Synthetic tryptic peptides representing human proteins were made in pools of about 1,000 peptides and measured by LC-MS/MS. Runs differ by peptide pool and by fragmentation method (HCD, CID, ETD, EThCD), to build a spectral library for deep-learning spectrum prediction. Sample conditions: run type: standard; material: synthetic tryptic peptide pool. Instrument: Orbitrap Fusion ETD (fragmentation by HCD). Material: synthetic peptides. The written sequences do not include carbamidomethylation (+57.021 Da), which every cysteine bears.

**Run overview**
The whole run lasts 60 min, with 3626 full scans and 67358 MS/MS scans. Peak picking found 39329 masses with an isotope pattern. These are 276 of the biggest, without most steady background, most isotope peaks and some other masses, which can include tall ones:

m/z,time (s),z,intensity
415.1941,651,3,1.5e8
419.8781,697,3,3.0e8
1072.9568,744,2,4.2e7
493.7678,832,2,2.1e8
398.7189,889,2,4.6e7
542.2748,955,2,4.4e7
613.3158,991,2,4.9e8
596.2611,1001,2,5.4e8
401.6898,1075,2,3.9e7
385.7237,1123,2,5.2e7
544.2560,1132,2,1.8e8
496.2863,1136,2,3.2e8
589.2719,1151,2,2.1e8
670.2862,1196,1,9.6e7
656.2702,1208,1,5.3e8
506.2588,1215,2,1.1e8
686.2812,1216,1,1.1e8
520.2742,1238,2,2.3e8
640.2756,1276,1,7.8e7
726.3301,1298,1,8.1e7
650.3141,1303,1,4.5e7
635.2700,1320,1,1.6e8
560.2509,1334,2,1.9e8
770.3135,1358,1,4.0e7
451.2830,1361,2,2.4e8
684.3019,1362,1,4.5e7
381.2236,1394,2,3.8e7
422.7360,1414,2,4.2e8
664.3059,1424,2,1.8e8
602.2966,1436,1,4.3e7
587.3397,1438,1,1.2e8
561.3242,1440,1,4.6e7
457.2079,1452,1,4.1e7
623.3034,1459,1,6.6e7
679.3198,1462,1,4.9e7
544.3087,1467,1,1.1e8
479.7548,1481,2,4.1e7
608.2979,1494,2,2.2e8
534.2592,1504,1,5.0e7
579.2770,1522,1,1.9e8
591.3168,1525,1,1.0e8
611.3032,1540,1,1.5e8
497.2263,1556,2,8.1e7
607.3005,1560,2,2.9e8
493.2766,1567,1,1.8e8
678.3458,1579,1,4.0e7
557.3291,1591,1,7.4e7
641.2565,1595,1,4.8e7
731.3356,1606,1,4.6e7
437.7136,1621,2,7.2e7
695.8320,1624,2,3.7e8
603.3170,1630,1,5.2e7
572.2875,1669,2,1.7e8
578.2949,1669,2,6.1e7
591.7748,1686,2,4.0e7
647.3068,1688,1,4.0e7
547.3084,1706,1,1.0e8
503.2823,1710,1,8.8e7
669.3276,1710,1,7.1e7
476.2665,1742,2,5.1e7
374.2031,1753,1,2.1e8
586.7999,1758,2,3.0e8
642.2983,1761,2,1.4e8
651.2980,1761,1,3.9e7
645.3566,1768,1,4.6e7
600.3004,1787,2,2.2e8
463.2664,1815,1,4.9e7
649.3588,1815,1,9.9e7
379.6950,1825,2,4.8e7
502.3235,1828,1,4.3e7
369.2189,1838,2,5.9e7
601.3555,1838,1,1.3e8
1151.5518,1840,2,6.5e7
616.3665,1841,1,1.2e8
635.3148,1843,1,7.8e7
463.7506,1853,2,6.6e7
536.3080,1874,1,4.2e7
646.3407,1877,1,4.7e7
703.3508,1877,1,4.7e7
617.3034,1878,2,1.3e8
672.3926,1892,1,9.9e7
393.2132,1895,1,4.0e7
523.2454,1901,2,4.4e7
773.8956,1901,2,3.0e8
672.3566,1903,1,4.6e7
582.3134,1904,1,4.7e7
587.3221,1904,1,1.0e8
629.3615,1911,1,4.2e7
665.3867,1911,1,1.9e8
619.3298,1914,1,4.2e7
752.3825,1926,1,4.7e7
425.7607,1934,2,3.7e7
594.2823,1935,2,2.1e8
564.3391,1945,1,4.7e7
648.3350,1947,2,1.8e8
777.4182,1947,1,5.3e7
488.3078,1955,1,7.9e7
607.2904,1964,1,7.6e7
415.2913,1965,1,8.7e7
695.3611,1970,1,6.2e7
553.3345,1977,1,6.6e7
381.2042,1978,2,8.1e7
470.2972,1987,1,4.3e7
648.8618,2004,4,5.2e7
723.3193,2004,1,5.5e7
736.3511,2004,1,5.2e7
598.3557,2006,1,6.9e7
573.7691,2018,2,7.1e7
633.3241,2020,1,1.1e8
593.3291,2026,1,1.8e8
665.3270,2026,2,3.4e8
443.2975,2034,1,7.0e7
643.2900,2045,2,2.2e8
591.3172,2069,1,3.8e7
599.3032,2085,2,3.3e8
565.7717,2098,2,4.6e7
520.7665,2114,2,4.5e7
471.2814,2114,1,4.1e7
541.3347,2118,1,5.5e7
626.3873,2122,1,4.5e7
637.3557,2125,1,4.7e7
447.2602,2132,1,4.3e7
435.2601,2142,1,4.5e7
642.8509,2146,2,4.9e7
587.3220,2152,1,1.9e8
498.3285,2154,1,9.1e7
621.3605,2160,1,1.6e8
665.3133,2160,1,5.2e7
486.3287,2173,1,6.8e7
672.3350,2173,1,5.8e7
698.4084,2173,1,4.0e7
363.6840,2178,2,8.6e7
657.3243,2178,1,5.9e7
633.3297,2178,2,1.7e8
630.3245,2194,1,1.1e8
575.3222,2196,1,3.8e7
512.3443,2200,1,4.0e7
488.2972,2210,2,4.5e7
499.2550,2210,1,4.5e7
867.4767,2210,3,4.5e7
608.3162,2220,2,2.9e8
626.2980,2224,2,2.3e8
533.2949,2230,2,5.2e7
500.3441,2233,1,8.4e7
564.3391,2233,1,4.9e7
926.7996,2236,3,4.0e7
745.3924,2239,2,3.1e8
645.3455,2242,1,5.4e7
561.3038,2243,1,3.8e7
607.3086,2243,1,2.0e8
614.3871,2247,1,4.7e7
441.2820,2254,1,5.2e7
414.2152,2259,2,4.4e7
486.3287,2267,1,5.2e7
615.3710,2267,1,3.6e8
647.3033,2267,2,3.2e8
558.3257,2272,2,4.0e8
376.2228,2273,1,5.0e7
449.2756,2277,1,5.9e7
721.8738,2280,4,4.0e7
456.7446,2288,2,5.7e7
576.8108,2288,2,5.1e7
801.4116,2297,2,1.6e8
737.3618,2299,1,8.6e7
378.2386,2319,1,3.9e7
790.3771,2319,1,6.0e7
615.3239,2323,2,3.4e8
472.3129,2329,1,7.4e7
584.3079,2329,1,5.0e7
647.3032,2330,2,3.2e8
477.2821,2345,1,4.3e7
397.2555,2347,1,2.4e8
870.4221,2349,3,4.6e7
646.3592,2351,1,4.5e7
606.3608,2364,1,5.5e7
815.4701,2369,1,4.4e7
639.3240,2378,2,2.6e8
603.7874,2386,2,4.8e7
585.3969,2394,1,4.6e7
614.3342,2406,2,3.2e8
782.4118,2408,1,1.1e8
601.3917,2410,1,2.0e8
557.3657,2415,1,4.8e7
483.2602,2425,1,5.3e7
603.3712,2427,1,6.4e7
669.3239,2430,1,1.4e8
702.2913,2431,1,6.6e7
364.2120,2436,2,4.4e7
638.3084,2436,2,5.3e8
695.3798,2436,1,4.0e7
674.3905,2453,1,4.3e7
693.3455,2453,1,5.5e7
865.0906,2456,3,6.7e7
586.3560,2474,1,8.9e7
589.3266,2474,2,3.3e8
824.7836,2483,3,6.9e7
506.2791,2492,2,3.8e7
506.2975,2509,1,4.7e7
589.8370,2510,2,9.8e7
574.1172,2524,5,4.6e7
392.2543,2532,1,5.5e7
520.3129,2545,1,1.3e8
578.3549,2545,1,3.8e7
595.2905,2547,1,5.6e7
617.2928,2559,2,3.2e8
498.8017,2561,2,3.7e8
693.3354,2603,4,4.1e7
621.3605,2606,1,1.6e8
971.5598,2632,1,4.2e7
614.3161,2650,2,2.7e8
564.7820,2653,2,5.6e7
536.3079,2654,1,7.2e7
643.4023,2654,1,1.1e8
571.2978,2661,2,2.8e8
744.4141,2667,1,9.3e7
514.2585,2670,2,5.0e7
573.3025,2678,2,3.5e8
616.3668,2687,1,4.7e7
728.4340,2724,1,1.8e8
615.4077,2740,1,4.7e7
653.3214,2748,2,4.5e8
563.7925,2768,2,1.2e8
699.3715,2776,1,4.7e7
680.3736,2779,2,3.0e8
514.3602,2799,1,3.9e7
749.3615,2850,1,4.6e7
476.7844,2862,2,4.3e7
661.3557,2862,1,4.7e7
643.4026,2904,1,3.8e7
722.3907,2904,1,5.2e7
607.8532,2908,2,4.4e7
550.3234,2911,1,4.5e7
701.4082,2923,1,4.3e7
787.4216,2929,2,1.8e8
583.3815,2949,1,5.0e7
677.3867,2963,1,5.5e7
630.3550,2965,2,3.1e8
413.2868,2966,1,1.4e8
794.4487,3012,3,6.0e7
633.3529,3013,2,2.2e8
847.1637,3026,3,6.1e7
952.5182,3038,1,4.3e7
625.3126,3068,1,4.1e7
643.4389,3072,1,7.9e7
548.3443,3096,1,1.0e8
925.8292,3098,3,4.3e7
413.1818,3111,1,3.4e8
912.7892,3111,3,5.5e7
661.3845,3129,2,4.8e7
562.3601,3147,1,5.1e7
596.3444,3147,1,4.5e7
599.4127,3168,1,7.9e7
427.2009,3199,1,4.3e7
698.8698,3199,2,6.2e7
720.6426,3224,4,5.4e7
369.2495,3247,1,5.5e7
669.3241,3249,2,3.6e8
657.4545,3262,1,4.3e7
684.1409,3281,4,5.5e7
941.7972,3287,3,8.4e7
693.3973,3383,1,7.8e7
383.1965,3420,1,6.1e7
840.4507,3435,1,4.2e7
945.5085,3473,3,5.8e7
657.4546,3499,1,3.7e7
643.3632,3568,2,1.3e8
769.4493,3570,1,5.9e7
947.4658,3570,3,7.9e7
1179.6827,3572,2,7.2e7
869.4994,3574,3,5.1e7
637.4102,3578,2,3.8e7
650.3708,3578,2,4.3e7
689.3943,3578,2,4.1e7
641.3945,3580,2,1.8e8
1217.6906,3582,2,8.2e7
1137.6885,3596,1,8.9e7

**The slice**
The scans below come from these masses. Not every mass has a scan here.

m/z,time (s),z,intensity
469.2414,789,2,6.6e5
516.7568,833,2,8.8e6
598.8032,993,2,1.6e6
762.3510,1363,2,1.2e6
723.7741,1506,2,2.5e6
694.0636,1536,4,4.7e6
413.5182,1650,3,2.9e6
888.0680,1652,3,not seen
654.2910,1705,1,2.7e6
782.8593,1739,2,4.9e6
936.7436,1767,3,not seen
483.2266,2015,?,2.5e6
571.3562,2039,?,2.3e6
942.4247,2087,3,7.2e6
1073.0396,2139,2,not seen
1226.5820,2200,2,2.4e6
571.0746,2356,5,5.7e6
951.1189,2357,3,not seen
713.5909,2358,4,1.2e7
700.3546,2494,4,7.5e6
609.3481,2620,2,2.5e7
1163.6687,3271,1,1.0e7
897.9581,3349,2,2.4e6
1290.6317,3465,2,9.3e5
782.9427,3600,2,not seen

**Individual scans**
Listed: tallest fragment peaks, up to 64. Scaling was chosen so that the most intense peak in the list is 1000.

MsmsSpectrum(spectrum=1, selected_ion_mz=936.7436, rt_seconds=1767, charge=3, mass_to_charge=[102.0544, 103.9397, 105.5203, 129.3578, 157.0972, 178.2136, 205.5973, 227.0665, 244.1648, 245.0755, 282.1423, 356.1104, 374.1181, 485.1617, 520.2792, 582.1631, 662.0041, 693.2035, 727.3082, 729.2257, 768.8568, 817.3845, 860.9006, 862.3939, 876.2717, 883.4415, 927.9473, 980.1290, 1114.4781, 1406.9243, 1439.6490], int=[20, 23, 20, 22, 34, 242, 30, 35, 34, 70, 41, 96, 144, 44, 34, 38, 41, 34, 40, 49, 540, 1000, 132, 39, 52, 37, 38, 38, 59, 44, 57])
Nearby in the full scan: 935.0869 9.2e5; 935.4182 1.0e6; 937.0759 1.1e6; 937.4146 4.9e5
Ion assignments: 244.1648 (y2); 1114.4781 (y10); 1439.6490 (y13); 768.8568 (y14^2); 817.3845 (y15^2); 860.9006 (y16^2); 245.0755 (b2); 374.1181 (b3); 876.2717 (b7); 227.0665 (b2-H2O); 356.1104 (b3-H2O); 729.2257 (b6-H2O); 102.0544 (a1); 282.1423 (int SPP); 520.2792 (int PPPVE)
Hits: {"EDEEDEEIVSPPPVESEAAQSCHPK": "90%"}

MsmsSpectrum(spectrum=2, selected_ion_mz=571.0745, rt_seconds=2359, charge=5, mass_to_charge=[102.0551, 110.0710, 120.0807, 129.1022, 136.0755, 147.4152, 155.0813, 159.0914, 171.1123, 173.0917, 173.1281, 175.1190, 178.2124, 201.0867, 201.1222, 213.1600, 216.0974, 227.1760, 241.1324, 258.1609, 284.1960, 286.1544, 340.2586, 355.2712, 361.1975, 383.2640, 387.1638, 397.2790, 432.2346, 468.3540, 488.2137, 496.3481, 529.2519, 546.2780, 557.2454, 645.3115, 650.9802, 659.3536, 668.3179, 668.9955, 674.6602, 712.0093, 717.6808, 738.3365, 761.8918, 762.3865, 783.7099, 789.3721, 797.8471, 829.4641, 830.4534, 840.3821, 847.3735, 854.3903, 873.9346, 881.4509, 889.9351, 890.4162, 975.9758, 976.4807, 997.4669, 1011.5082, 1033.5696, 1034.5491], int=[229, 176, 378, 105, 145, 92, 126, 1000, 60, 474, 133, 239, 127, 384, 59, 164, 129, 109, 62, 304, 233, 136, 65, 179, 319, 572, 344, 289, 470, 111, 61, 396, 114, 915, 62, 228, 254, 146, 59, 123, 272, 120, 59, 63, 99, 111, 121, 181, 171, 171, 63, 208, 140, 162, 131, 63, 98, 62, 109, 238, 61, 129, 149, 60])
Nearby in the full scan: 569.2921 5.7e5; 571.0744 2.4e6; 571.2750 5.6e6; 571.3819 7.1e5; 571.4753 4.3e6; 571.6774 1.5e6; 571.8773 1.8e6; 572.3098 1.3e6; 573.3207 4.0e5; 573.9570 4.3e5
Ion assignments: 175.1190 (y1); 361.1975 (y2); 432.2346 (y3); 546.2780 (y4); 659.3536 (y5); 829.4641 (y7); 1033.5696 (y9); 761.8918 (y13^2); 873.9346 (y15^2); 975.9758 (y17^2); 650.9802 (y17^3); 1011.5082 (y18^2); 674.6602 (y18^3); 717.6808 (y19^3); 789.3721 (y21^3); 201.0867 (b2); 387.1638 (b3); 529.2519 (y4-NH3); 173.0917 (a2); 171.1123 (int GL); 173.1281 (int VT-CO); 201.1222 (int VT); 216.0974 (int TN); 227.1760 (int LL); 258.1609 (int WV-CO); 284.1960 (int GLL); 286.1544 (int WV); 102.0551 (immonium E); 110.0710 (immonium H); 120.0807 (immonium F); 159.0914 (immonium W); 762.3865 (y13^2 M+1); 830.4534 (y7 M+1); 976.4807 (y17^2 M+1)
Hits: {"AEWVTNEAGFSHSHQHGFGLLNAWR": "99%"}

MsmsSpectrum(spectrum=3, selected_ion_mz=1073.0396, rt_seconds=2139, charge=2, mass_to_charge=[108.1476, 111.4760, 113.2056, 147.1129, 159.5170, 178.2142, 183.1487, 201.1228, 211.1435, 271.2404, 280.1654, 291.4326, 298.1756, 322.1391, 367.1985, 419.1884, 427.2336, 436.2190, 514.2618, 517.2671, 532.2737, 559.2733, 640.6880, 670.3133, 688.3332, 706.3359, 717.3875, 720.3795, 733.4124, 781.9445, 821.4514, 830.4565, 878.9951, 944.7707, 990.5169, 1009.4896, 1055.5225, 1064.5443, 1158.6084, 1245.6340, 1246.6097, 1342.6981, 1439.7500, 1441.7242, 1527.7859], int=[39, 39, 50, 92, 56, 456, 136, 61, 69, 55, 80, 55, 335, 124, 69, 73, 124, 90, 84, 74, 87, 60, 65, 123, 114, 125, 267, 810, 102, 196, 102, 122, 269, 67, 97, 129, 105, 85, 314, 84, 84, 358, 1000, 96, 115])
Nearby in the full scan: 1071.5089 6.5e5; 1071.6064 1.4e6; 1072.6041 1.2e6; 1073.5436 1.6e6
Ion assignments: 147.1129 (y1); 517.2671 (y5); 717.3875 (y7); 990.5169 (y10); 1158.6084 (y12); 1245.6340 (y13); 1342.6981 (y14); 1439.7500 (y15); 720.3795 (y15^2); 211.1435 (b2); 298.1756 (b3); 532.2737 (b5); 706.3359 (b7); 201.1228 (y2-NH3); 280.1654 (b3-H2O); 427.2336 (b4-H2O); 514.2618 (b5-H2O); 688.3332 (b7-H2O); 183.1487 (a2); 1064.5443 (precursor-NH3^2); 322.1391 (int SFS)
Hits: {"PLSFSSSPPSPASSVSLNQGAK": "99%"}

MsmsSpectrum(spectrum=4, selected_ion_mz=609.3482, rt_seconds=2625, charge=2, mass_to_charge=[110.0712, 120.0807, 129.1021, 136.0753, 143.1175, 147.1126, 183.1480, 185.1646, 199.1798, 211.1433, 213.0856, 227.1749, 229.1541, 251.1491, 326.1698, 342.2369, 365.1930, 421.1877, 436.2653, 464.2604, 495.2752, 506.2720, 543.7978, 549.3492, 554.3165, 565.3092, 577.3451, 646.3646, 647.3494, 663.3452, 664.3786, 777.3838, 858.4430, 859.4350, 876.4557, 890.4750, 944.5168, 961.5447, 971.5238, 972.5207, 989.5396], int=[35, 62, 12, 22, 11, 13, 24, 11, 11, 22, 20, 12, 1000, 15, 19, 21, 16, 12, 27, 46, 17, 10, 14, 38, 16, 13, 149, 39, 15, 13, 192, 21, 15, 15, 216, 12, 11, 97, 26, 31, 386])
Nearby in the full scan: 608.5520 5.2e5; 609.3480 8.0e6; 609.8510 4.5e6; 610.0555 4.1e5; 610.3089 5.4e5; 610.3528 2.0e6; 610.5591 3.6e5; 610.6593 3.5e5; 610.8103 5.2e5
Ion assignments: 229.1541 (y2); 342.2369 (y3); 554.3165 (y5); 464.2604 (b4); 577.3451 (b5); 664.3786 (b6); 876.4557 (b8); 989.5396 (b9); 495.2752 (b9^2); 543.7978 (b10^2); 211.1433 (y2-H2O); 646.3646 (b6-H2O); 647.3494 (b6-NH3); 858.4430 (b8-H2O); 859.4350 (b8-NH3); 971.5238 (b9-H2O); 972.5207 (b9-NH3); 185.1646 (a2); 436.2653 (a4); 549.3492 (a5); 961.5447 (a9); 213.0856 (int PD); 251.1491 (int HL); 326.1698 (int PDL); 365.1930 (int LNH); 110.0712 (immonium H)
Hits: {"VLNHLSPDLPL": "99%"}

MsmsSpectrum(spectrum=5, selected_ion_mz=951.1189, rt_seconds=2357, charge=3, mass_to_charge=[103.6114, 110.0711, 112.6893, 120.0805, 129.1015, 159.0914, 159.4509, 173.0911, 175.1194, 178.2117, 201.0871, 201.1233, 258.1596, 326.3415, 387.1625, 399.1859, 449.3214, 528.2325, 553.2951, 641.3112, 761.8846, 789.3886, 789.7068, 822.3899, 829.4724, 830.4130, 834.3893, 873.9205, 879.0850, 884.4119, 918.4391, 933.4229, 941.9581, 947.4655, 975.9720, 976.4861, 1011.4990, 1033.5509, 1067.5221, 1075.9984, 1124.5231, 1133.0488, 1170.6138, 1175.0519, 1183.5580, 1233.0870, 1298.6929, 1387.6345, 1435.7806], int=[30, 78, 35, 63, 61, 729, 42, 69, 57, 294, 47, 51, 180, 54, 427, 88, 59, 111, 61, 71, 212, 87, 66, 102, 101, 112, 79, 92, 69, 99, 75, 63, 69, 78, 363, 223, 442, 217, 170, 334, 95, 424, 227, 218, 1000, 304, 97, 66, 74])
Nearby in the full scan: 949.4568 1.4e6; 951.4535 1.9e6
Same neutral mass as scan 2, at another charge and at about the same time. Recurring here: scan 2's b3, y1, y7, y9, y13^2, y15^2, y17^2 and y18^2.
Ion assignments: 175.1194 (y1); 829.4724 (y7); 1033.5509 (y9); 1170.6138 (y10); 1298.6929 (y11); 761.8846 (y13^2); 830.4130 (y14^2); 873.9205 (y15^2); 947.4655 (y16^2); 975.9720 (y17^2); 1011.4990 (y18^2); 1075.9984 (y19^2); 1133.0488 (y20^2); 1183.5580 (y21^2); 1233.0870 (y22^2); 822.3899 (y22^3); 884.4119 (y23^3); 201.0871 (b2); 387.1625 (b3); 641.3112 (y11-NH3^2); 1067.5221 (y19-NH3^2); 1124.5231 (y20-NH3^2); 1175.0519 (y21-NH3^2); 173.0911 (a2); 201.1233 (int VT); 110.0711 (immonium H); 120.0805 (immonium F); 159.0914 (immonium W); 976.4861 (y17^2 M+1)
Hits: {"AEWVTNEAGFSHSHQHGFGLLNAWR": "99%"}

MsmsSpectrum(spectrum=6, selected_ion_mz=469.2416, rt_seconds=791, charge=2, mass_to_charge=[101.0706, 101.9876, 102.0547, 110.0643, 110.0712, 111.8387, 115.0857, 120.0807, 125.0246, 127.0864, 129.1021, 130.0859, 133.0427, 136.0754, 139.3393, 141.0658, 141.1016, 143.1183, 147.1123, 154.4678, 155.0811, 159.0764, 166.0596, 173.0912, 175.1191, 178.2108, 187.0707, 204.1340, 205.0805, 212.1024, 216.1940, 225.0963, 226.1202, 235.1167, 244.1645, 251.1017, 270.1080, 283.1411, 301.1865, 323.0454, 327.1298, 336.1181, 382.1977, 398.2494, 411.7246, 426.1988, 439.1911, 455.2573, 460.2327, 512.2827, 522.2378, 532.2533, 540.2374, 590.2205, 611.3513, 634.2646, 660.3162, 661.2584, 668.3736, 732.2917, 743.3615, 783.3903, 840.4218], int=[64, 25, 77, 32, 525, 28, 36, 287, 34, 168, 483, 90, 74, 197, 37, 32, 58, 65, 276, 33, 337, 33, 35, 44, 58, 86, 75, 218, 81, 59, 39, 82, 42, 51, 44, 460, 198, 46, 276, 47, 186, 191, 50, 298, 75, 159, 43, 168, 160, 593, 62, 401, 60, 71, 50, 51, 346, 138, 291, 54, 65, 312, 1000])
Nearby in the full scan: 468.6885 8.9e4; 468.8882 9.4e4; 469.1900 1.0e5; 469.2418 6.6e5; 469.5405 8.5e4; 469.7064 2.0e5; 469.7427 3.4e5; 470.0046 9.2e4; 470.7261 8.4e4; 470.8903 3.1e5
Ion assignments: 147.1123 (y1); 204.1340 (y2); 301.1865 (y3); 455.2573 (y5); 512.2827 (y6); 611.3513 (y7); 668.3736 (y8); 783.3903 (y9); 840.4218 (y10); 155.0811 (b2); 270.1080 (b3); 327.1298 (b4); 426.1988 (b5); 540.2374 (b7); 129.1021 (y1-H2O); 130.0859 (y1-NH3); 522.2378 (b7-H2O); 127.0864 (a2); 460.2327 (precursor-H2O^2); 212.1024 (int GGP)
Hits: {"PGDGVGGPPGK": "99%"}

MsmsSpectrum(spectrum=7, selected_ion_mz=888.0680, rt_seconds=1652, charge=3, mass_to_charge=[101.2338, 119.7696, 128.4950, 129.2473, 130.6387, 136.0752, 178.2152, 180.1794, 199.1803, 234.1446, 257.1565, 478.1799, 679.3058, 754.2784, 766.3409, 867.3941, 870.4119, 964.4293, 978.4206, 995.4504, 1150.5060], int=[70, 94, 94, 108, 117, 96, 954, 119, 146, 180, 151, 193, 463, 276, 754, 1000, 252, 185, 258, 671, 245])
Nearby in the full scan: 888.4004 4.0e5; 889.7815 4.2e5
Ion assignments: 234.1446 (y2); 679.3058 (y6); 766.3409 (y7); 867.3941 (y8); 995.4504 (y9); 754.2784 (b7); 964.4293 (b9); 1150.5060 (b11); 978.4206 (y9-NH3)
Hits: {"NDTGNDHPISVSTSEIQTSGCEVSK": "90%"}

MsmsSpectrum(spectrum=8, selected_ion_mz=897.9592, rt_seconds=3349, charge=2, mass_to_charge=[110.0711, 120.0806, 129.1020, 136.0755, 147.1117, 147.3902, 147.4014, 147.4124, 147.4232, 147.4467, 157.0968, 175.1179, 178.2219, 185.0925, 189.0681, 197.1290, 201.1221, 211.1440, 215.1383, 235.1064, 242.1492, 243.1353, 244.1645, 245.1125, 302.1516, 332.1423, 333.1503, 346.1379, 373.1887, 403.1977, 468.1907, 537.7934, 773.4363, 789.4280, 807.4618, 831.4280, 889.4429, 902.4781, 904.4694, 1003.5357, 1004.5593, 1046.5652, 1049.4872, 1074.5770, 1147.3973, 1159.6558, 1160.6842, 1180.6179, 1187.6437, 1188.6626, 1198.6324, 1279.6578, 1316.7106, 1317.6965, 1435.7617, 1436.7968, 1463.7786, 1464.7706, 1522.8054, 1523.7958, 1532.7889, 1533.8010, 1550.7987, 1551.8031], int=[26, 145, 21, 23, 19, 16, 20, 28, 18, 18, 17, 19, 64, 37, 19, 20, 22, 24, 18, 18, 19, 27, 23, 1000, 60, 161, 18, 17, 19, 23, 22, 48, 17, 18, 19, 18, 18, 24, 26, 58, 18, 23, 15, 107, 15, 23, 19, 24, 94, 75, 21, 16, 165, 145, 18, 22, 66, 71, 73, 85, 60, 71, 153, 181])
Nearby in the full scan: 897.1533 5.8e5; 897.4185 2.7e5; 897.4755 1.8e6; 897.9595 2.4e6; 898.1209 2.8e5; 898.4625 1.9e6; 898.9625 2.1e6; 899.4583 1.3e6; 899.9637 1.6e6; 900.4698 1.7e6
Ion assignments: 245.1125 (y2); 332.1423 (y3); 189.0681 (b2); 302.1516 (b3); 789.4280 (b7); 904.4694 (b8); 1003.5357 (b9); 1074.5770 (b10); 537.7934 (b10^2); 1187.6437 (b11); 1316.7106 (b12); 1463.7786 (b13); 1550.7987 (b14); 1532.7889 (b14-H2O); 1533.8010 (b14-NH3); 1046.5652 (a10); 1159.6558 (a11); 1435.7617 (a13); 1522.8054 (a14); 889.4429 (precursor-NH3^2); 157.0968 (int SP-CO); 185.0925 (int SP); 215.1383 (int LE-CO); 235.1064 (int FS); 243.1353 (int LE); 120.0806 (immonium F); 333.1503 (y3 M+1); 1188.6626 (b11 M+1); 1317.6965 (b12 M+1); 1464.7706 (b13 M+1); 1523.7958 (a14 M+1); 1551.8031 (b14 M+1)
Hits: {"MGLLAFRDVALEFSPE": "99%"}

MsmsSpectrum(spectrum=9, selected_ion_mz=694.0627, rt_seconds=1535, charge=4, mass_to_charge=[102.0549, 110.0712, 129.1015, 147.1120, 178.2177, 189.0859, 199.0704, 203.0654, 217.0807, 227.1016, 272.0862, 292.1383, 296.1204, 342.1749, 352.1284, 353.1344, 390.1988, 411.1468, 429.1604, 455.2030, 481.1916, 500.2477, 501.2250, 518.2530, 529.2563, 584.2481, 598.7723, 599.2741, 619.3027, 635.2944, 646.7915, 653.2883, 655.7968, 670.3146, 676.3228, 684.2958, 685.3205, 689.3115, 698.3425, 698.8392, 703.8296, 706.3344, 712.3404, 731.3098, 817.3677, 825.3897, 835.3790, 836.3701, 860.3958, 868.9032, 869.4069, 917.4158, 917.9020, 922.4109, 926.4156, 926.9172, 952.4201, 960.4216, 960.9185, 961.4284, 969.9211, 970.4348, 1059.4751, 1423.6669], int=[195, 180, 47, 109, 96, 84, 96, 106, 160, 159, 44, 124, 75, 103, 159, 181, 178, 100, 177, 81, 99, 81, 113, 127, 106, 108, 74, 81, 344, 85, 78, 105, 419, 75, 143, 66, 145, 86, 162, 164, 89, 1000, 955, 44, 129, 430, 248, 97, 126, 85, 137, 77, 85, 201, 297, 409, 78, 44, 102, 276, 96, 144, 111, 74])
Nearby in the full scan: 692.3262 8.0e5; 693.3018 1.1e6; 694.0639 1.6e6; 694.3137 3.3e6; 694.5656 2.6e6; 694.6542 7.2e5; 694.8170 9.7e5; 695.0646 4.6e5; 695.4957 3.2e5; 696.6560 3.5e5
Ion assignments: 147.1120 (y1); 390.1988 (y3); 518.2530 (y4); 619.3027 (y5); 706.3344 (y6); 835.3790 (y7); 922.4109 (y8); 292.1383 (b3); 455.2030 (b4); 584.2481 (b5); 731.3098 (b6); 960.4216 (b8); 1059.4751 (b9); 598.7723 (b10^2); 655.7968 (b11^2); 1423.6669 (b12); 712.3404 (b12^2); 825.3897 (b14^2); 868.9032 (b15^2); 926.4156 (b16^2); 969.9211 (b17^2); 129.1015 (y1-H2O); 500.2477 (y4-H2O); 501.2250 (y4-NH3); 689.3115 (y6-NH3); 817.3677 (y7-H2O); 646.7915 (b11-H2O^2); 703.8296 (b12-NH3^2); 860.3958 (b15-NH3^2); 917.4158 (b16-H2O^2); 917.9020 (b16-NH3^2); 960.9185 (b17-H2O^2); 961.4284 (b17-NH3^2); 189.0859 (int ST); 199.0704 (int ES-H2O); 203.0654 (int SD); 217.0807 (int ES); 227.1016 (int PE); 429.1604 (int PESD); 102.0549 (immonium E); 110.0712 (immonium H); 599.2741 (b10^2 M+1); 836.3701 (y7 M+1); 869.4069 (b15^2 M+1); 926.9172 (b16^2 M+1); 970.4348 (b17^2 M+1)
Hits: {"PGHYEFTQVHNLPESDSESTQNEK": "99%"}

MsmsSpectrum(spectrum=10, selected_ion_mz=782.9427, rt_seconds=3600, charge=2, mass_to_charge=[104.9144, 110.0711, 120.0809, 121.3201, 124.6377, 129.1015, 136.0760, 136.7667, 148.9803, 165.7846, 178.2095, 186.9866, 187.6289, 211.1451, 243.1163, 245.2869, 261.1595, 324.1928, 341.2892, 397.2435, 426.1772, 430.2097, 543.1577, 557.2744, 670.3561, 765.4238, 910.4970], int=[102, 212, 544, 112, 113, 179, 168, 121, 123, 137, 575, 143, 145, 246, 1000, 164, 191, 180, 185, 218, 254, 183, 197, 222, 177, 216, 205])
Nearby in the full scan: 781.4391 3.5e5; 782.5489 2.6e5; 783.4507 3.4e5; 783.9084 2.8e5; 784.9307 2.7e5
Ion assignments: none made
Hits: none found

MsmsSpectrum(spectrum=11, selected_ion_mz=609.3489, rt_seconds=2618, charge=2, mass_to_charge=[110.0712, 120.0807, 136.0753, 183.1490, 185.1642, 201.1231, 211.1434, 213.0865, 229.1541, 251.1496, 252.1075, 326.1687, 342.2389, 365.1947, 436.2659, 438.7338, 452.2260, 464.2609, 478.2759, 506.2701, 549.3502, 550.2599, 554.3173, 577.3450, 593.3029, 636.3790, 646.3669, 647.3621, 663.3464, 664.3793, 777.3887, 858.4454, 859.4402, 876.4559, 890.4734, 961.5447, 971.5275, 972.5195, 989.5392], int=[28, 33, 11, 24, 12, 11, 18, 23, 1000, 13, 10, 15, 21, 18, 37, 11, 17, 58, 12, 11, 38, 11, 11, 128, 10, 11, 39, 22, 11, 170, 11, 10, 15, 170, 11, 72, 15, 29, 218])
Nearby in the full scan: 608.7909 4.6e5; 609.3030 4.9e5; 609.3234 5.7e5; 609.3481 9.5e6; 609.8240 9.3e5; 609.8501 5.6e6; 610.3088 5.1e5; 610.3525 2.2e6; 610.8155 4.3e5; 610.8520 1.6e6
Same precursor as scan 4 and at about the same time. Recurring here: scan 4's b4, b5, b6, b8, b9, y2, y3 and y5.
Ion assignments: 229.1541 (y2); 342.2389 (y3); 554.3173 (y5); 464.2609 (b4); 577.3450 (b5); 664.3793 (b6); 876.4559 (b8); 438.7338 (b8^2); 989.5392 (b9); 211.1434 (y2-H2O); 646.3669 (b6-H2O); 858.4454 (b8-H2O); 971.5275 (b9-H2O); 972.5195 (b9-NH3); 185.1642 (a2); 436.2659 (a4); 549.3502 (a5); 636.3790 (a6); 961.5447 (a9); 201.1231 (int LS); 213.0865 (int PD); 251.1496 (int HL); 252.1075 (int NH); 326.1687 (int PDL); 365.1947 (int LNH); 452.2260 (int NHLS); 478.2759 (int LNHL); 110.0712 (immonium H); 647.3621 (b6-H2O M+1)
Hits: {"VLNHLSPDLPL": "99%"}

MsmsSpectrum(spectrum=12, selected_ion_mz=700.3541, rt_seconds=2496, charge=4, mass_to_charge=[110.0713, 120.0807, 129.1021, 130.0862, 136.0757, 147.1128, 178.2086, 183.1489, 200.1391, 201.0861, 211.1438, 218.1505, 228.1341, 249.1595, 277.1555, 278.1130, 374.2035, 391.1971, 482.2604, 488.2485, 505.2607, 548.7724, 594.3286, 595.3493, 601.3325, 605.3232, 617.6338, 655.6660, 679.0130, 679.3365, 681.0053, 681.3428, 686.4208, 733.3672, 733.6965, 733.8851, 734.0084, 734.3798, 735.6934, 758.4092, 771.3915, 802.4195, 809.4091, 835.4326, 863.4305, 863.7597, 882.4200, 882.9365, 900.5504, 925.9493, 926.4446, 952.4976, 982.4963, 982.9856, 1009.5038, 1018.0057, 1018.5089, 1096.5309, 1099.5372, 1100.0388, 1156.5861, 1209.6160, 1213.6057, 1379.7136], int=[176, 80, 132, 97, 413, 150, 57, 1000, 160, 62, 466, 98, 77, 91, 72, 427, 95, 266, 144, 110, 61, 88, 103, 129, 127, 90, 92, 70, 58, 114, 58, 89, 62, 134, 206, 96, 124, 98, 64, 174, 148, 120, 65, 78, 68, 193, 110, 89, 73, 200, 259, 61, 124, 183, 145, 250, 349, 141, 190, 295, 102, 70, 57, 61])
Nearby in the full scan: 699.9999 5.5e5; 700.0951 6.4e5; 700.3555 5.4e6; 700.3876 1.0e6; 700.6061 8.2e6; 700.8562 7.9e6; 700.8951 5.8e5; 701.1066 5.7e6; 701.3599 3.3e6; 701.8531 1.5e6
Ion assignments: 147.1128 (y1); 218.1505 (y2); 482.2604 (y4); 595.3493 (y5); 758.4092 (y6); 952.4976 (y8); 1009.5038 (y9); 505.2607 (y9^2); 1096.5309 (y10); 548.7724 (y10^2); 1209.6160 (y11); 605.3232 (y11^2); 1379.7136 (y13); 733.8851 (y14^2); 802.4195 (y15^2); 882.4200 (y16^2); 925.9493 (y17^2); 617.6338 (y17^3); 982.4963 (y18^2); 1018.0057 (y19^2); 679.0130 (y19^3); 1099.5372 (y20^2); 733.3672 (y20^3); 863.4305 (y23^3); 211.1438 (b2); 374.2035 (b3); 488.2485 (b4); 601.3325 (b5); 835.4326 (b7); 681.0053 (b19^3); 129.1021 (y1-H2O); 130.0862 (y1-NH3); 200.1391 (y2-H2O); 1018.5089 (b9-NH3); 183.1489 (a2); 228.1341 (int NL); 249.1595 (int IY-CO); 277.1555 (int IY); 278.1130 (int YN); 391.1971 (int IYN); 110.0713 (immonium H); 136.0757 (immonium Y); 679.3365 (y19^3 M+1); 681.3428 (b19^3 M+1); 733.6965 (y20^3 M+1); 734.3798 (y14^2 M+1); 863.7597 (y23^3 M+1); 882.9365 (y16^2 M+1); 926.4446 (y17^2 M+1); 982.9856 (y18^2 M+1); 1100.0388 (y20^2 M+1)
Hits: {"PIYNLYAISCHSGILSGGHYITYAK": "99%"}

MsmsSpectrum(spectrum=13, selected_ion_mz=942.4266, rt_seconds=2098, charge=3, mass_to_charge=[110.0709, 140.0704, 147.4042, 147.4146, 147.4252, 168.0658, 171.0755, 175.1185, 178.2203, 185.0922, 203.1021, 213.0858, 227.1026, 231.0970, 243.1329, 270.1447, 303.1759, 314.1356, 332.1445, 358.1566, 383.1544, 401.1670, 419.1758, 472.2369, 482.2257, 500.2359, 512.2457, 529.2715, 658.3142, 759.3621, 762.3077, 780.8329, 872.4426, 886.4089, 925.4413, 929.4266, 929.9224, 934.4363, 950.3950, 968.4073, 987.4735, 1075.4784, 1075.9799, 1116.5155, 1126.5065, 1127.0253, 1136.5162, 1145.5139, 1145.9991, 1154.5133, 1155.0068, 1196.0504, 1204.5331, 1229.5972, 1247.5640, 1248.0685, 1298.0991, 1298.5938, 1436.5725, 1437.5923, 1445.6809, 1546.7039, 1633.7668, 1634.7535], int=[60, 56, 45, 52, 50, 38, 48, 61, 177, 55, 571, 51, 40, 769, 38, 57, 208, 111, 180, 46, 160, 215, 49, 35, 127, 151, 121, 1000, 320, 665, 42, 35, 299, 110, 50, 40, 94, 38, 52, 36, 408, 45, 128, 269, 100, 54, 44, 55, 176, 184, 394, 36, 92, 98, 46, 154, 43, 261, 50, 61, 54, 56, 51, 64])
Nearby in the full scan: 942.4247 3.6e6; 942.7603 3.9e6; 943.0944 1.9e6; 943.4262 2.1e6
Ion assignments: 175.1185 (y1); 303.1759 (y2); 529.2715 (y4); 658.3142 (y5); 759.3621 (y6); 872.4426 (y7); 987.4735 (y8); 1116.5155 (y9); 1229.5972 (y10); 1445.6809 (y12); 929.4266 (y16^2); 1075.4784 (y18^2); 1154.5133 (y20^2); 1247.5640 (y22^2); 231.0970 (b2); 332.1445 (b3); 419.1758 (b4); 512.2457 (y4-NH3); 1145.5139 (y20-H2O^2); 1145.9991 (y20-NH3^2); 213.0858 (b2-H2O); 314.1356 (b3-H2O); 401.1670 (b4-H2O); 500.2359 (b5-H2O); 203.1021 (a2); 227.1026 (int EP); 243.1329 (int EL); 358.1566 (int LED); 110.0709 (immonium H); 1155.0068 (y20^2 M+1)
Hits: {"TETSVGTYESHSTSELEDLTEPEQR": "99%"}

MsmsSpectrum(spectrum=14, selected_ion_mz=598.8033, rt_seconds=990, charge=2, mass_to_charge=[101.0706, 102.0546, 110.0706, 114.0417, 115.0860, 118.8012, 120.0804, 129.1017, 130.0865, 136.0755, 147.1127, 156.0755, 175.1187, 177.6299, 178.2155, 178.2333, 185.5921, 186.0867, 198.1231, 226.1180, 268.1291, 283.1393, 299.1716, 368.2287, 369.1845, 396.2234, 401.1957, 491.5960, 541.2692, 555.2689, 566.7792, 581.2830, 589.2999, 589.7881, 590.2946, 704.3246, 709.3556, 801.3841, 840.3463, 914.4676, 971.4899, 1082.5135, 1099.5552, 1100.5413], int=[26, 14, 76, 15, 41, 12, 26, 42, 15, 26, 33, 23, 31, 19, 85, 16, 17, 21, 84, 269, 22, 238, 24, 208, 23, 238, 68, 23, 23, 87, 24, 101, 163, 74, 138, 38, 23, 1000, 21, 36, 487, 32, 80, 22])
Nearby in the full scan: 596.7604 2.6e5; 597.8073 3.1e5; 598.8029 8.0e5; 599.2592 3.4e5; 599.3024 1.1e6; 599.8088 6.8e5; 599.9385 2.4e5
Ion assignments: 175.1187 (y1); 589.2999 (y5); 704.3246 (y6); 801.3841 (y7); 401.1957 (y7^2); 914.4676 (y8); 971.4899 (y9); 1099.5552 (y10); 226.1180 (b2); 283.1393 (b3); 396.2234 (b4); 1082.5135 (y10-NH3); 541.2692 (y10-H2O^2); 198.1231 (a2); 368.2287 (a4); 590.2946 (precursor-NH3^2); 186.0867 (int QG); 299.1716 (int QGL); 101.0706 (immonium Q); 1100.5413 (y10 M+1)
Hits: {"PQGLPDQQASR": "99%"}

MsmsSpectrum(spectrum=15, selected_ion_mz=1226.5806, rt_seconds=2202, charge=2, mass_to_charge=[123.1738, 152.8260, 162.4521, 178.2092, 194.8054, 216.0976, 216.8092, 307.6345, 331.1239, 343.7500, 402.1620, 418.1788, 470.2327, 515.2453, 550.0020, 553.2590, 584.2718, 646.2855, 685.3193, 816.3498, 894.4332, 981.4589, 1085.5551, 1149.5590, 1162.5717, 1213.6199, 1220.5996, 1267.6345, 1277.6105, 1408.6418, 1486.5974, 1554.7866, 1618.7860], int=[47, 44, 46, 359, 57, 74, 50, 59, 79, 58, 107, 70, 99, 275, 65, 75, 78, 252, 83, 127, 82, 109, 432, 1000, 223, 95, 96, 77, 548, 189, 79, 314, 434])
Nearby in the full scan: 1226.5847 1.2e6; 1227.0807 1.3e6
Ion assignments: 894.4332 (y8); 981.4589 (y9); 1149.5590 (y11); 1220.5996 (y12); 1277.6105 (y13); 1408.6418 (y14); 1618.7860 (y16); 515.2453 (b6); 646.2855 (b7); 1085.5551 (y11-CH4SO); 1213.6199 (y13-CH4SO); 1554.7866 (y16-CH4SO); 816.3498 (b9-H2O); 216.0976 (int SGA); 331.1239 (int DSGA)
Hits: {"ALDSGAMSTPLMGAPASGNM[Oxidation]STLQK": "90%"}

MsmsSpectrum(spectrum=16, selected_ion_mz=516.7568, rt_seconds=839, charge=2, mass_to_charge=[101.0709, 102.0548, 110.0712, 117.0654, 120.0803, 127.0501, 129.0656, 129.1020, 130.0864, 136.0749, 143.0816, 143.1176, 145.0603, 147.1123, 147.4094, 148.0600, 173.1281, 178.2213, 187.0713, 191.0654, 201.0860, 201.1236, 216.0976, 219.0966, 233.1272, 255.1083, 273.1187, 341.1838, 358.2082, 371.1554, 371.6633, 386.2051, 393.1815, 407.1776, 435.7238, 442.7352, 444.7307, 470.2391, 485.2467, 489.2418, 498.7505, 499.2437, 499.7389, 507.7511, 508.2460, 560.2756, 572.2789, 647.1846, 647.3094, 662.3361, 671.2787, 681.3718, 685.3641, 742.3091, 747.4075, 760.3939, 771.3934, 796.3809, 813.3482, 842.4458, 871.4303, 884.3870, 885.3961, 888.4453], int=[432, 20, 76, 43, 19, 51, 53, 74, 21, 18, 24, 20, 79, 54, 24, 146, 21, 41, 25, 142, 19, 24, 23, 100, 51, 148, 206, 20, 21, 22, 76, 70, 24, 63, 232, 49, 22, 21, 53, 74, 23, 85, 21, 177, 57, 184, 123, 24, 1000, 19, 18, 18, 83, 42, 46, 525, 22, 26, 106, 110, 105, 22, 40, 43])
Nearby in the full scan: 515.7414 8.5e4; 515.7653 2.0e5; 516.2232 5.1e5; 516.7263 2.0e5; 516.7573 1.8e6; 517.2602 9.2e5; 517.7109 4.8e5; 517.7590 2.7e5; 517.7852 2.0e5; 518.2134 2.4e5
Ion assignments: 191.0654 (y2); 489.2418 (y5); 560.2756 (y6); 647.3094 (y7); 760.3939 (y8); 888.4453 (y9); 444.7307 (y9^2); 145.0603 (b2); 273.1187 (b3); 386.2051 (b4); 842.4458 (b9); 871.4303 (y9-NH3); 435.7238 (y9-H2O^2); 127.0501 (b2-H2O); 255.1083 (b3-H2O); 470.2391 (b10-H2O^2); 117.0654 (a2); 358.2082 (a4); 507.7511 (precursor-H2O^2); 508.2460 (precursor-NH3^2); 143.0816 (int AA); 173.1281 (int LS-CO); 187.0713 (int AD); 201.1236 (int LS); 216.0976 (int SQ); 101.0709 (immonium Q)
Hits: {"GSQLSARAADG": "99%"}

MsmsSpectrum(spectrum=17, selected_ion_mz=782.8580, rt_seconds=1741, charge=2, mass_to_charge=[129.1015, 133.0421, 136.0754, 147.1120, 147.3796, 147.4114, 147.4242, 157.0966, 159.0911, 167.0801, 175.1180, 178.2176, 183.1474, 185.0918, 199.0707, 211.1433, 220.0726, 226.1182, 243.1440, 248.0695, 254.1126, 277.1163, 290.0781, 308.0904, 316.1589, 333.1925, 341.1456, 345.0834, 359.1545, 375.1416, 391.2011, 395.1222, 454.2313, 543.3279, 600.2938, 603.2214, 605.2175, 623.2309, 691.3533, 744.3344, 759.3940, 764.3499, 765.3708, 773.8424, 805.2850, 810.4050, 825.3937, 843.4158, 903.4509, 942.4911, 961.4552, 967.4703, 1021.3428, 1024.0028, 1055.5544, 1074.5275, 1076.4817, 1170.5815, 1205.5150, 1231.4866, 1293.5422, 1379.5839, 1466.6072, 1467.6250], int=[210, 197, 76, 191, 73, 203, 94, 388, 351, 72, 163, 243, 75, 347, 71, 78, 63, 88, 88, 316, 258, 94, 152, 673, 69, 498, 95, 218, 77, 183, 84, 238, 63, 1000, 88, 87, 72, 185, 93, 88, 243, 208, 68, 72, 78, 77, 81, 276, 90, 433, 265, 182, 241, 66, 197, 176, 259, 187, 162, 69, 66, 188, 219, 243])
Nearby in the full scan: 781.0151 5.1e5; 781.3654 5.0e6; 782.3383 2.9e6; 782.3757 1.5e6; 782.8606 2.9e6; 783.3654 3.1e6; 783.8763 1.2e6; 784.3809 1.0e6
Ion assignments: 308.0904 (y2); 395.1222 (y3); 623.2309 (y5); 243.1440 (b2); 600.2938 (b5); 744.3344 (b7); 843.4158 (b8); 942.4911 (b9); 1055.5544 (b10); 1170.5815 (b11); 290.0781 (y2-H2O); 605.2175 (y5-H2O); 226.1182 (b2-NH3); 825.3937 (b8-H2O); 773.8424 (precursor-H2O^2); 359.1545 (int DGSV); 133.0421 (immonium C(cam))
Hits: {"NKIEDGSVVLDSCE": "98%"}

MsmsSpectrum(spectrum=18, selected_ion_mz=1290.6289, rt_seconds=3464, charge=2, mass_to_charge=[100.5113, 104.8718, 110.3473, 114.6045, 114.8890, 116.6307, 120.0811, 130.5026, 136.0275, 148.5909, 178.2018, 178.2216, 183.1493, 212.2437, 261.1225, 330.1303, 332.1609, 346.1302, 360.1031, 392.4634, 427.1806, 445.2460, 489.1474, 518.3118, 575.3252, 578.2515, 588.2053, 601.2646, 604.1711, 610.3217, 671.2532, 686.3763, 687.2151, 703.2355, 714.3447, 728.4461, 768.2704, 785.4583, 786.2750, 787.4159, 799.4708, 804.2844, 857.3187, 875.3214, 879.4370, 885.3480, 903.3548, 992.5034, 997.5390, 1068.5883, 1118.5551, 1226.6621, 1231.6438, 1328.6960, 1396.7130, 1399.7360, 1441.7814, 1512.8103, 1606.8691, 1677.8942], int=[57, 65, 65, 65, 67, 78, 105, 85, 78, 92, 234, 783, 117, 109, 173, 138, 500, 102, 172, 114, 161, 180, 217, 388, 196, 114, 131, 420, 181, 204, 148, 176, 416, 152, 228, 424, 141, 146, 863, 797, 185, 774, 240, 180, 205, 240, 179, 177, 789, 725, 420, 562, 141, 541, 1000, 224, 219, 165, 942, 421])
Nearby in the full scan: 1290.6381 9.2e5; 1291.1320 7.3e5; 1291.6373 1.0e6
Ion assignments: 610.3217 (y5); 879.4370 (y8); 992.5034 (y9); 1396.7130 (y13); 1606.8691 (y15); 1677.8942 (y16); 330.1303 (b3); 588.2053 (b5); 703.2355 (b6); 804.2844 (b7); 903.3548 (b8); 786.2750 (b7-H2O); 885.3480 (b8-H2O); 332.1609 (int PYA); 360.1031 (int DDE); 445.2460 (int PYAL); 489.1474 (int DDEE); 518.3118 (int PGHLL); 575.3252 (int PGHLLG); 120.0811 (immonium F)
Hits: {"VDDEEDTVAPLPGHLLGPDPYALF": "90%"}

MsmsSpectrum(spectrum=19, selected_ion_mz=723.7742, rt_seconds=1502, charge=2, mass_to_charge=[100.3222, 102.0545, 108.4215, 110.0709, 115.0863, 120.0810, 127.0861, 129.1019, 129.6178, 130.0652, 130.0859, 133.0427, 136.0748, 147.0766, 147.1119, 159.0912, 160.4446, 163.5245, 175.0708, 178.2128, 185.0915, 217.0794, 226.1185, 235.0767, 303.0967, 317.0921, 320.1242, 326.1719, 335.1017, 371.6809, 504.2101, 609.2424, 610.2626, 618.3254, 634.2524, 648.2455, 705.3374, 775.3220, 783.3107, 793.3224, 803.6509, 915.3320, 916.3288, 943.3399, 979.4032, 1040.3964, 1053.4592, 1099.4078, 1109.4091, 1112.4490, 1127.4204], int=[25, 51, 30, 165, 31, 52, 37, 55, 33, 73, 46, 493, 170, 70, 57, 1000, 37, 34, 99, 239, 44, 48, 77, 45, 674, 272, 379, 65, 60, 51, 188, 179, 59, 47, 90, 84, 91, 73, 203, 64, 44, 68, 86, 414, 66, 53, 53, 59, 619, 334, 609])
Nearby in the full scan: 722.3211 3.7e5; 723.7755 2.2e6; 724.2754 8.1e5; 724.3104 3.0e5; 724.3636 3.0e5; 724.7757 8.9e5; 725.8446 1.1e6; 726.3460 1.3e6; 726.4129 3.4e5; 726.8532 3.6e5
Ion assignments: 320.1242 (y2); 504.2101 (y4); 916.3288 (y7); 1112.4490 (y9); 175.0708 (b2); 335.1017 (b3); 783.3107 (b7); 943.3399 (b8); 1040.3964 (b9); 1127.4204 (b10); 317.0921 (b3-H2O); 1109.4091 (b10-H2O); 648.2455 (b11-H2O^2); 147.0766 (a2); 185.0915 (int PS); 609.2424 (int PVHDC); 110.0709 (immonium H); 133.0427 (immonium C(cam)); 159.0912 (immonium W)
Hits: {"SSCPVHDCPSWD": "99%"}

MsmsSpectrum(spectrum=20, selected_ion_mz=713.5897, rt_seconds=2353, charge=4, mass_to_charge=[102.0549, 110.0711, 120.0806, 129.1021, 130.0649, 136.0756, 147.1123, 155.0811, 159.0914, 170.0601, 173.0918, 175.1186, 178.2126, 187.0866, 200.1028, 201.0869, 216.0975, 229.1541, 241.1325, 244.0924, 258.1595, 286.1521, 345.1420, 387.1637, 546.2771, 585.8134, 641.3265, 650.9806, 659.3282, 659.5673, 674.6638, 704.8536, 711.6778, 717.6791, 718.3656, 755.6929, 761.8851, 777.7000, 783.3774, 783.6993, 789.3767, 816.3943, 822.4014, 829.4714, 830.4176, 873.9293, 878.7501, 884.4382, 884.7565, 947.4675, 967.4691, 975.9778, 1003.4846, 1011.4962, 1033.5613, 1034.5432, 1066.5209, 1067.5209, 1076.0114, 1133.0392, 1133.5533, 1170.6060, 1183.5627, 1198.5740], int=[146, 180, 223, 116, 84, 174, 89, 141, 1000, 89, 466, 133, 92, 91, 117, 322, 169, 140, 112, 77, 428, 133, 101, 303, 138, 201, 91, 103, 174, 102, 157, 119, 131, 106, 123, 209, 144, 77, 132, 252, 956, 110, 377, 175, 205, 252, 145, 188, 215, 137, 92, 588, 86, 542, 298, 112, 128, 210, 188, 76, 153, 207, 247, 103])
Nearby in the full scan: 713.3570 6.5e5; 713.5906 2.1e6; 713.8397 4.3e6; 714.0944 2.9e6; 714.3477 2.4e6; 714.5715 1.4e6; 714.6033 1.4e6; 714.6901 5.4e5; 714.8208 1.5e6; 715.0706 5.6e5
The same neutral mass as scan 5, in a different charge state and at about the same time. The peaks in common include that scan's y15^2, y16^2, y17^2, y18^2, y19^2, y20^2, y21^2 and y22^3.
Ion assignments: 175.1186 (y1); 546.2771 (y4); 829.4714 (y7); 1033.5613 (y9); 1170.6060 (y10); 585.8134 (y10^2); 718.3656 (y12^2); 761.8851 (y13^2); 830.4176 (y14^2); 873.9293 (y15^2); 947.4675 (y16^2); 975.9778 (y17^2); 650.9806 (y17^3); 1011.4962 (y18^2); 674.6638 (y18^3); 1076.0114 (y19^2); 717.6791 (y19^3); 1133.0392 (y20^2); 755.6929 (y20^3); 1183.5627 (y21^2); 789.3767 (y21^3); 822.4014 (y22^3); 884.4382 (y23^3); 201.0869 (b2); 387.1637 (b3); 641.3265 (y11-NH3^2); 967.4691 (y17-NH3^2); 173.0918 (a2); 216.0975 (int TN); 244.0924 (int NE); 258.1595 (int WV-CO); 286.1521 (int WV); 345.1420 (int TNE); 102.0549 (immonium E); 110.0711 (immonium H); 120.0806 (immonium F); 159.0914 (immonium W); 1133.5533 (y20^2 M+1)
Hits: {"AEWVTNEAGFSHSHQHGFGLLNAWR": "99%"}

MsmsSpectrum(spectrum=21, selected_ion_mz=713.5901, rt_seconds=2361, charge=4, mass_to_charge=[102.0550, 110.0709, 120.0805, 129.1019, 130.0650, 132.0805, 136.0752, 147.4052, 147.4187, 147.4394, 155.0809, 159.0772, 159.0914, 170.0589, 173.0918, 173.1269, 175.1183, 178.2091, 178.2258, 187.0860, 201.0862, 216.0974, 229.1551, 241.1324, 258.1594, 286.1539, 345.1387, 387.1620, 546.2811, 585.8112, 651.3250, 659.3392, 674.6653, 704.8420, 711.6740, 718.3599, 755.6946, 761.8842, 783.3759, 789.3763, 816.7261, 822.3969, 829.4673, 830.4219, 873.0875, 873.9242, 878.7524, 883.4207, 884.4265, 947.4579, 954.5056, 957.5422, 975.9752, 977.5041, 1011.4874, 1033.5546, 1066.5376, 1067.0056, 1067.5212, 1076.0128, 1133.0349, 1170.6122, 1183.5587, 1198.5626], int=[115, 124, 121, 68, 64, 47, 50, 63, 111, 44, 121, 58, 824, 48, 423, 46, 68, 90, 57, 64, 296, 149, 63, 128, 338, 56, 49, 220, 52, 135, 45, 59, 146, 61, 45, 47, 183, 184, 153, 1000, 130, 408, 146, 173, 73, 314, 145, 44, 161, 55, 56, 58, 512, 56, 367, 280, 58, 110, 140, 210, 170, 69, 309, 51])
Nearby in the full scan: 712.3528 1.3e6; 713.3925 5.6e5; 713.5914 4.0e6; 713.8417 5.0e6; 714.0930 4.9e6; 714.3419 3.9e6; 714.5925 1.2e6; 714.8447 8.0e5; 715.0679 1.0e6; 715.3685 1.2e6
The same precursor as scan 20 and at about the same time. Shared peaks include that scan's y18^3, y19^2, y20^2, y20^3, y21^2, y21^3, y22^3 and y23^3.
Ion assignments: 175.1183 (y1); 546.2811 (y4); 829.4673 (y7); 1033.5546 (y9); 1170.6122 (y10); 585.8112 (y10^2); 718.3599 (y12^2); 761.8842 (y13^2); 830.4219 (y14^2); 873.9242 (y15^2); 947.4579 (y16^2); 975.9752 (y17^2); 1011.4874 (y18^2); 674.6653 (y18^3); 1076.0128 (y19^2); 1133.0349 (y20^2); 755.6946 (y20^3); 1183.5587 (y21^2); 789.3763 (y21^3); 822.3969 (y22^3); 884.4265 (y23^3); 201.0862 (b2); 387.1620 (b3); 1067.0056 (y19-H2O^2); 173.0918 (a2); 216.0974 (int TN); 258.1594 (int WV-CO); 286.1539 (int WV); 345.1387 (int TNE); 102.0550 (immonium E); 110.0709 (immonium H); 120.0805 (immonium F); 159.0914 (immonium W); 1067.5212 (y19-H2O^2 M+1)
Hits: {"AEWVTNEAGFSHSHQHGFGLLNAWR": "99%"}

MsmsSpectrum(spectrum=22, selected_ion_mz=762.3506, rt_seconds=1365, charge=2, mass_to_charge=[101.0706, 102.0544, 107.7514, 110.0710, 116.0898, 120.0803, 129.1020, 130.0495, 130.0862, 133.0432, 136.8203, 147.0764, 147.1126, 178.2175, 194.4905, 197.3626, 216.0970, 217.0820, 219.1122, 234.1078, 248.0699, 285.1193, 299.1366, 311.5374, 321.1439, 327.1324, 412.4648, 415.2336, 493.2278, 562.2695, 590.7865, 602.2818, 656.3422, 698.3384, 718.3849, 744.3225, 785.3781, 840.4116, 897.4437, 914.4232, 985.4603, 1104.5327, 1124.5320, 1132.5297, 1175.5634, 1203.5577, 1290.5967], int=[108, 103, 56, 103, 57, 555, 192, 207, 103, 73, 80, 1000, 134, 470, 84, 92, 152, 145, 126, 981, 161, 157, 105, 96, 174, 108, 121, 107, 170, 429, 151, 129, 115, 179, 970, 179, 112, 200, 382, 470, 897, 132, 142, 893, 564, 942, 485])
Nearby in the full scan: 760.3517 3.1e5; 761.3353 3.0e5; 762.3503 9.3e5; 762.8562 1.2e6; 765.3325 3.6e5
Ion assignments: 147.0764 (y1); 234.1078 (y2); 321.1439 (y3); 656.3422 (b5); 785.3781 (b6); 914.4232 (b7); 985.4603 (b8); 493.2278 (b8^2); 1132.5297 (b9); 1203.5577 (b10); 602.2818 (b10^2); 1290.5967 (b11); 130.0495 (y1-NH3); 216.0970 (y2-H2O); 217.0820 (y2-NH3); 1104.5327 (a9); 1175.5634 (a10); 219.1122 (int AF); 101.0706 (immonium Q); 102.0544 (immonium E); 120.0803 (immonium F)
Hits: {"LQREEEEAFASSQ": "99%"}

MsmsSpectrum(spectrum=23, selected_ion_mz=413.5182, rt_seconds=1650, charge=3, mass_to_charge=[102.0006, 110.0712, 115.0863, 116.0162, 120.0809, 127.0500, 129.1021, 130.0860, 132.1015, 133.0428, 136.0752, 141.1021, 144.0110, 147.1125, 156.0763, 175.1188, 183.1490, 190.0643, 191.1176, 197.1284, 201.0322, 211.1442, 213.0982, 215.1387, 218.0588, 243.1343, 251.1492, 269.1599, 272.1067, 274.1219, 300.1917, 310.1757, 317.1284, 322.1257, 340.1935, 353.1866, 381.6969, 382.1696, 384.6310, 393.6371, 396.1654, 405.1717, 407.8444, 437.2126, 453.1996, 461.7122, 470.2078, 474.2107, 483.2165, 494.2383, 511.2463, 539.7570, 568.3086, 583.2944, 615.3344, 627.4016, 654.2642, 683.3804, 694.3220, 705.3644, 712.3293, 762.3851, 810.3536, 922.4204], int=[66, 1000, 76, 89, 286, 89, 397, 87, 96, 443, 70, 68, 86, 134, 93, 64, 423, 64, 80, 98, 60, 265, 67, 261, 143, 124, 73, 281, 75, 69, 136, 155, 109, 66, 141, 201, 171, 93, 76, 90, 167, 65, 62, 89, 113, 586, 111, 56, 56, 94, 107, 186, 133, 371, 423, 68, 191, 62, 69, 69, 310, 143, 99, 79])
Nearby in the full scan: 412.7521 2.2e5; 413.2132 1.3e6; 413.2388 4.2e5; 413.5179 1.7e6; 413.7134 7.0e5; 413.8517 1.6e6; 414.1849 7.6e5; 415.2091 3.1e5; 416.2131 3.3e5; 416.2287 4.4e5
Ion assignments: 132.1015 (y1); 269.1599 (y2); 340.1935 (y3); 568.3086 (y5); 705.3644 (y6); 353.1866 (y6^2); 762.3851 (y7); 381.6969 (y7^2); 922.4204 (y8); 461.7122 (y8^2); 511.2463 (y9^2); 539.7570 (y10^2); 218.0588 (b2); 317.1284 (b3); 393.6371 (b7^2); 251.1492 (y2-H2O); 384.6310 (b7-H2O^2); 133.0428 (a1); 190.0643 (a2); 407.8444 (precursor-NH3^3); 437.2126 (int HDLA); 110.0712 (immonium H)
Hits: {"CGVCGHDLAHL": "99%"}

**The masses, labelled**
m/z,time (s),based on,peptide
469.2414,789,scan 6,PGDGVGGPPGK
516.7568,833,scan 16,GSQLSARAADG
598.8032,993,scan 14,PQGLPDQQASR
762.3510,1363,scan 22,LQREEEEAFASSQ
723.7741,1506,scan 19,SSCPVHDCPSWD
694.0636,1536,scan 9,PGHYEFTQVHNLPESDSESTQNEK
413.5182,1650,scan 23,CGVCGHDLAHL
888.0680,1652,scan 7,NDTGNDHPISVSTSEIQTSGCEVSK
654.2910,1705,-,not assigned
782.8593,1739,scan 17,NKIEDGSVVLDSCE
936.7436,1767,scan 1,EDEEDEEIVSPPPVESEAAQSCHPK
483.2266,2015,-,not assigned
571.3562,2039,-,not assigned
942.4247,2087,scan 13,TETSVGTYESHSTSELEDLTEPEQR
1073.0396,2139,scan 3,PLSFSSSPPSPASSVSLNQGAK
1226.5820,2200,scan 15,ALDSGAMSTPLMGAPASGNM[Oxidation]STLQK
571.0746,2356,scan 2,AEWVTNEAGFSHSHQHGFGLLNAWR
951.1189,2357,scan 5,AEWVTNEAGFSHSHQHGFGLLNAWR
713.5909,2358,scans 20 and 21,AEWVTNEAGFSHSHQHGFGLLNAWR
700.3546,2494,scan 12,PIYNLYAISCHSGILSGGHYITYAK
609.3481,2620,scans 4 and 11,VLNHLSPDLPL
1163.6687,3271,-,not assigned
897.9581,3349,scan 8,MGLLAFRDVALEFSPE
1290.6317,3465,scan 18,VDDEEDTVAPLPGHLLGPDPYALF
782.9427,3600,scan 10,not assigned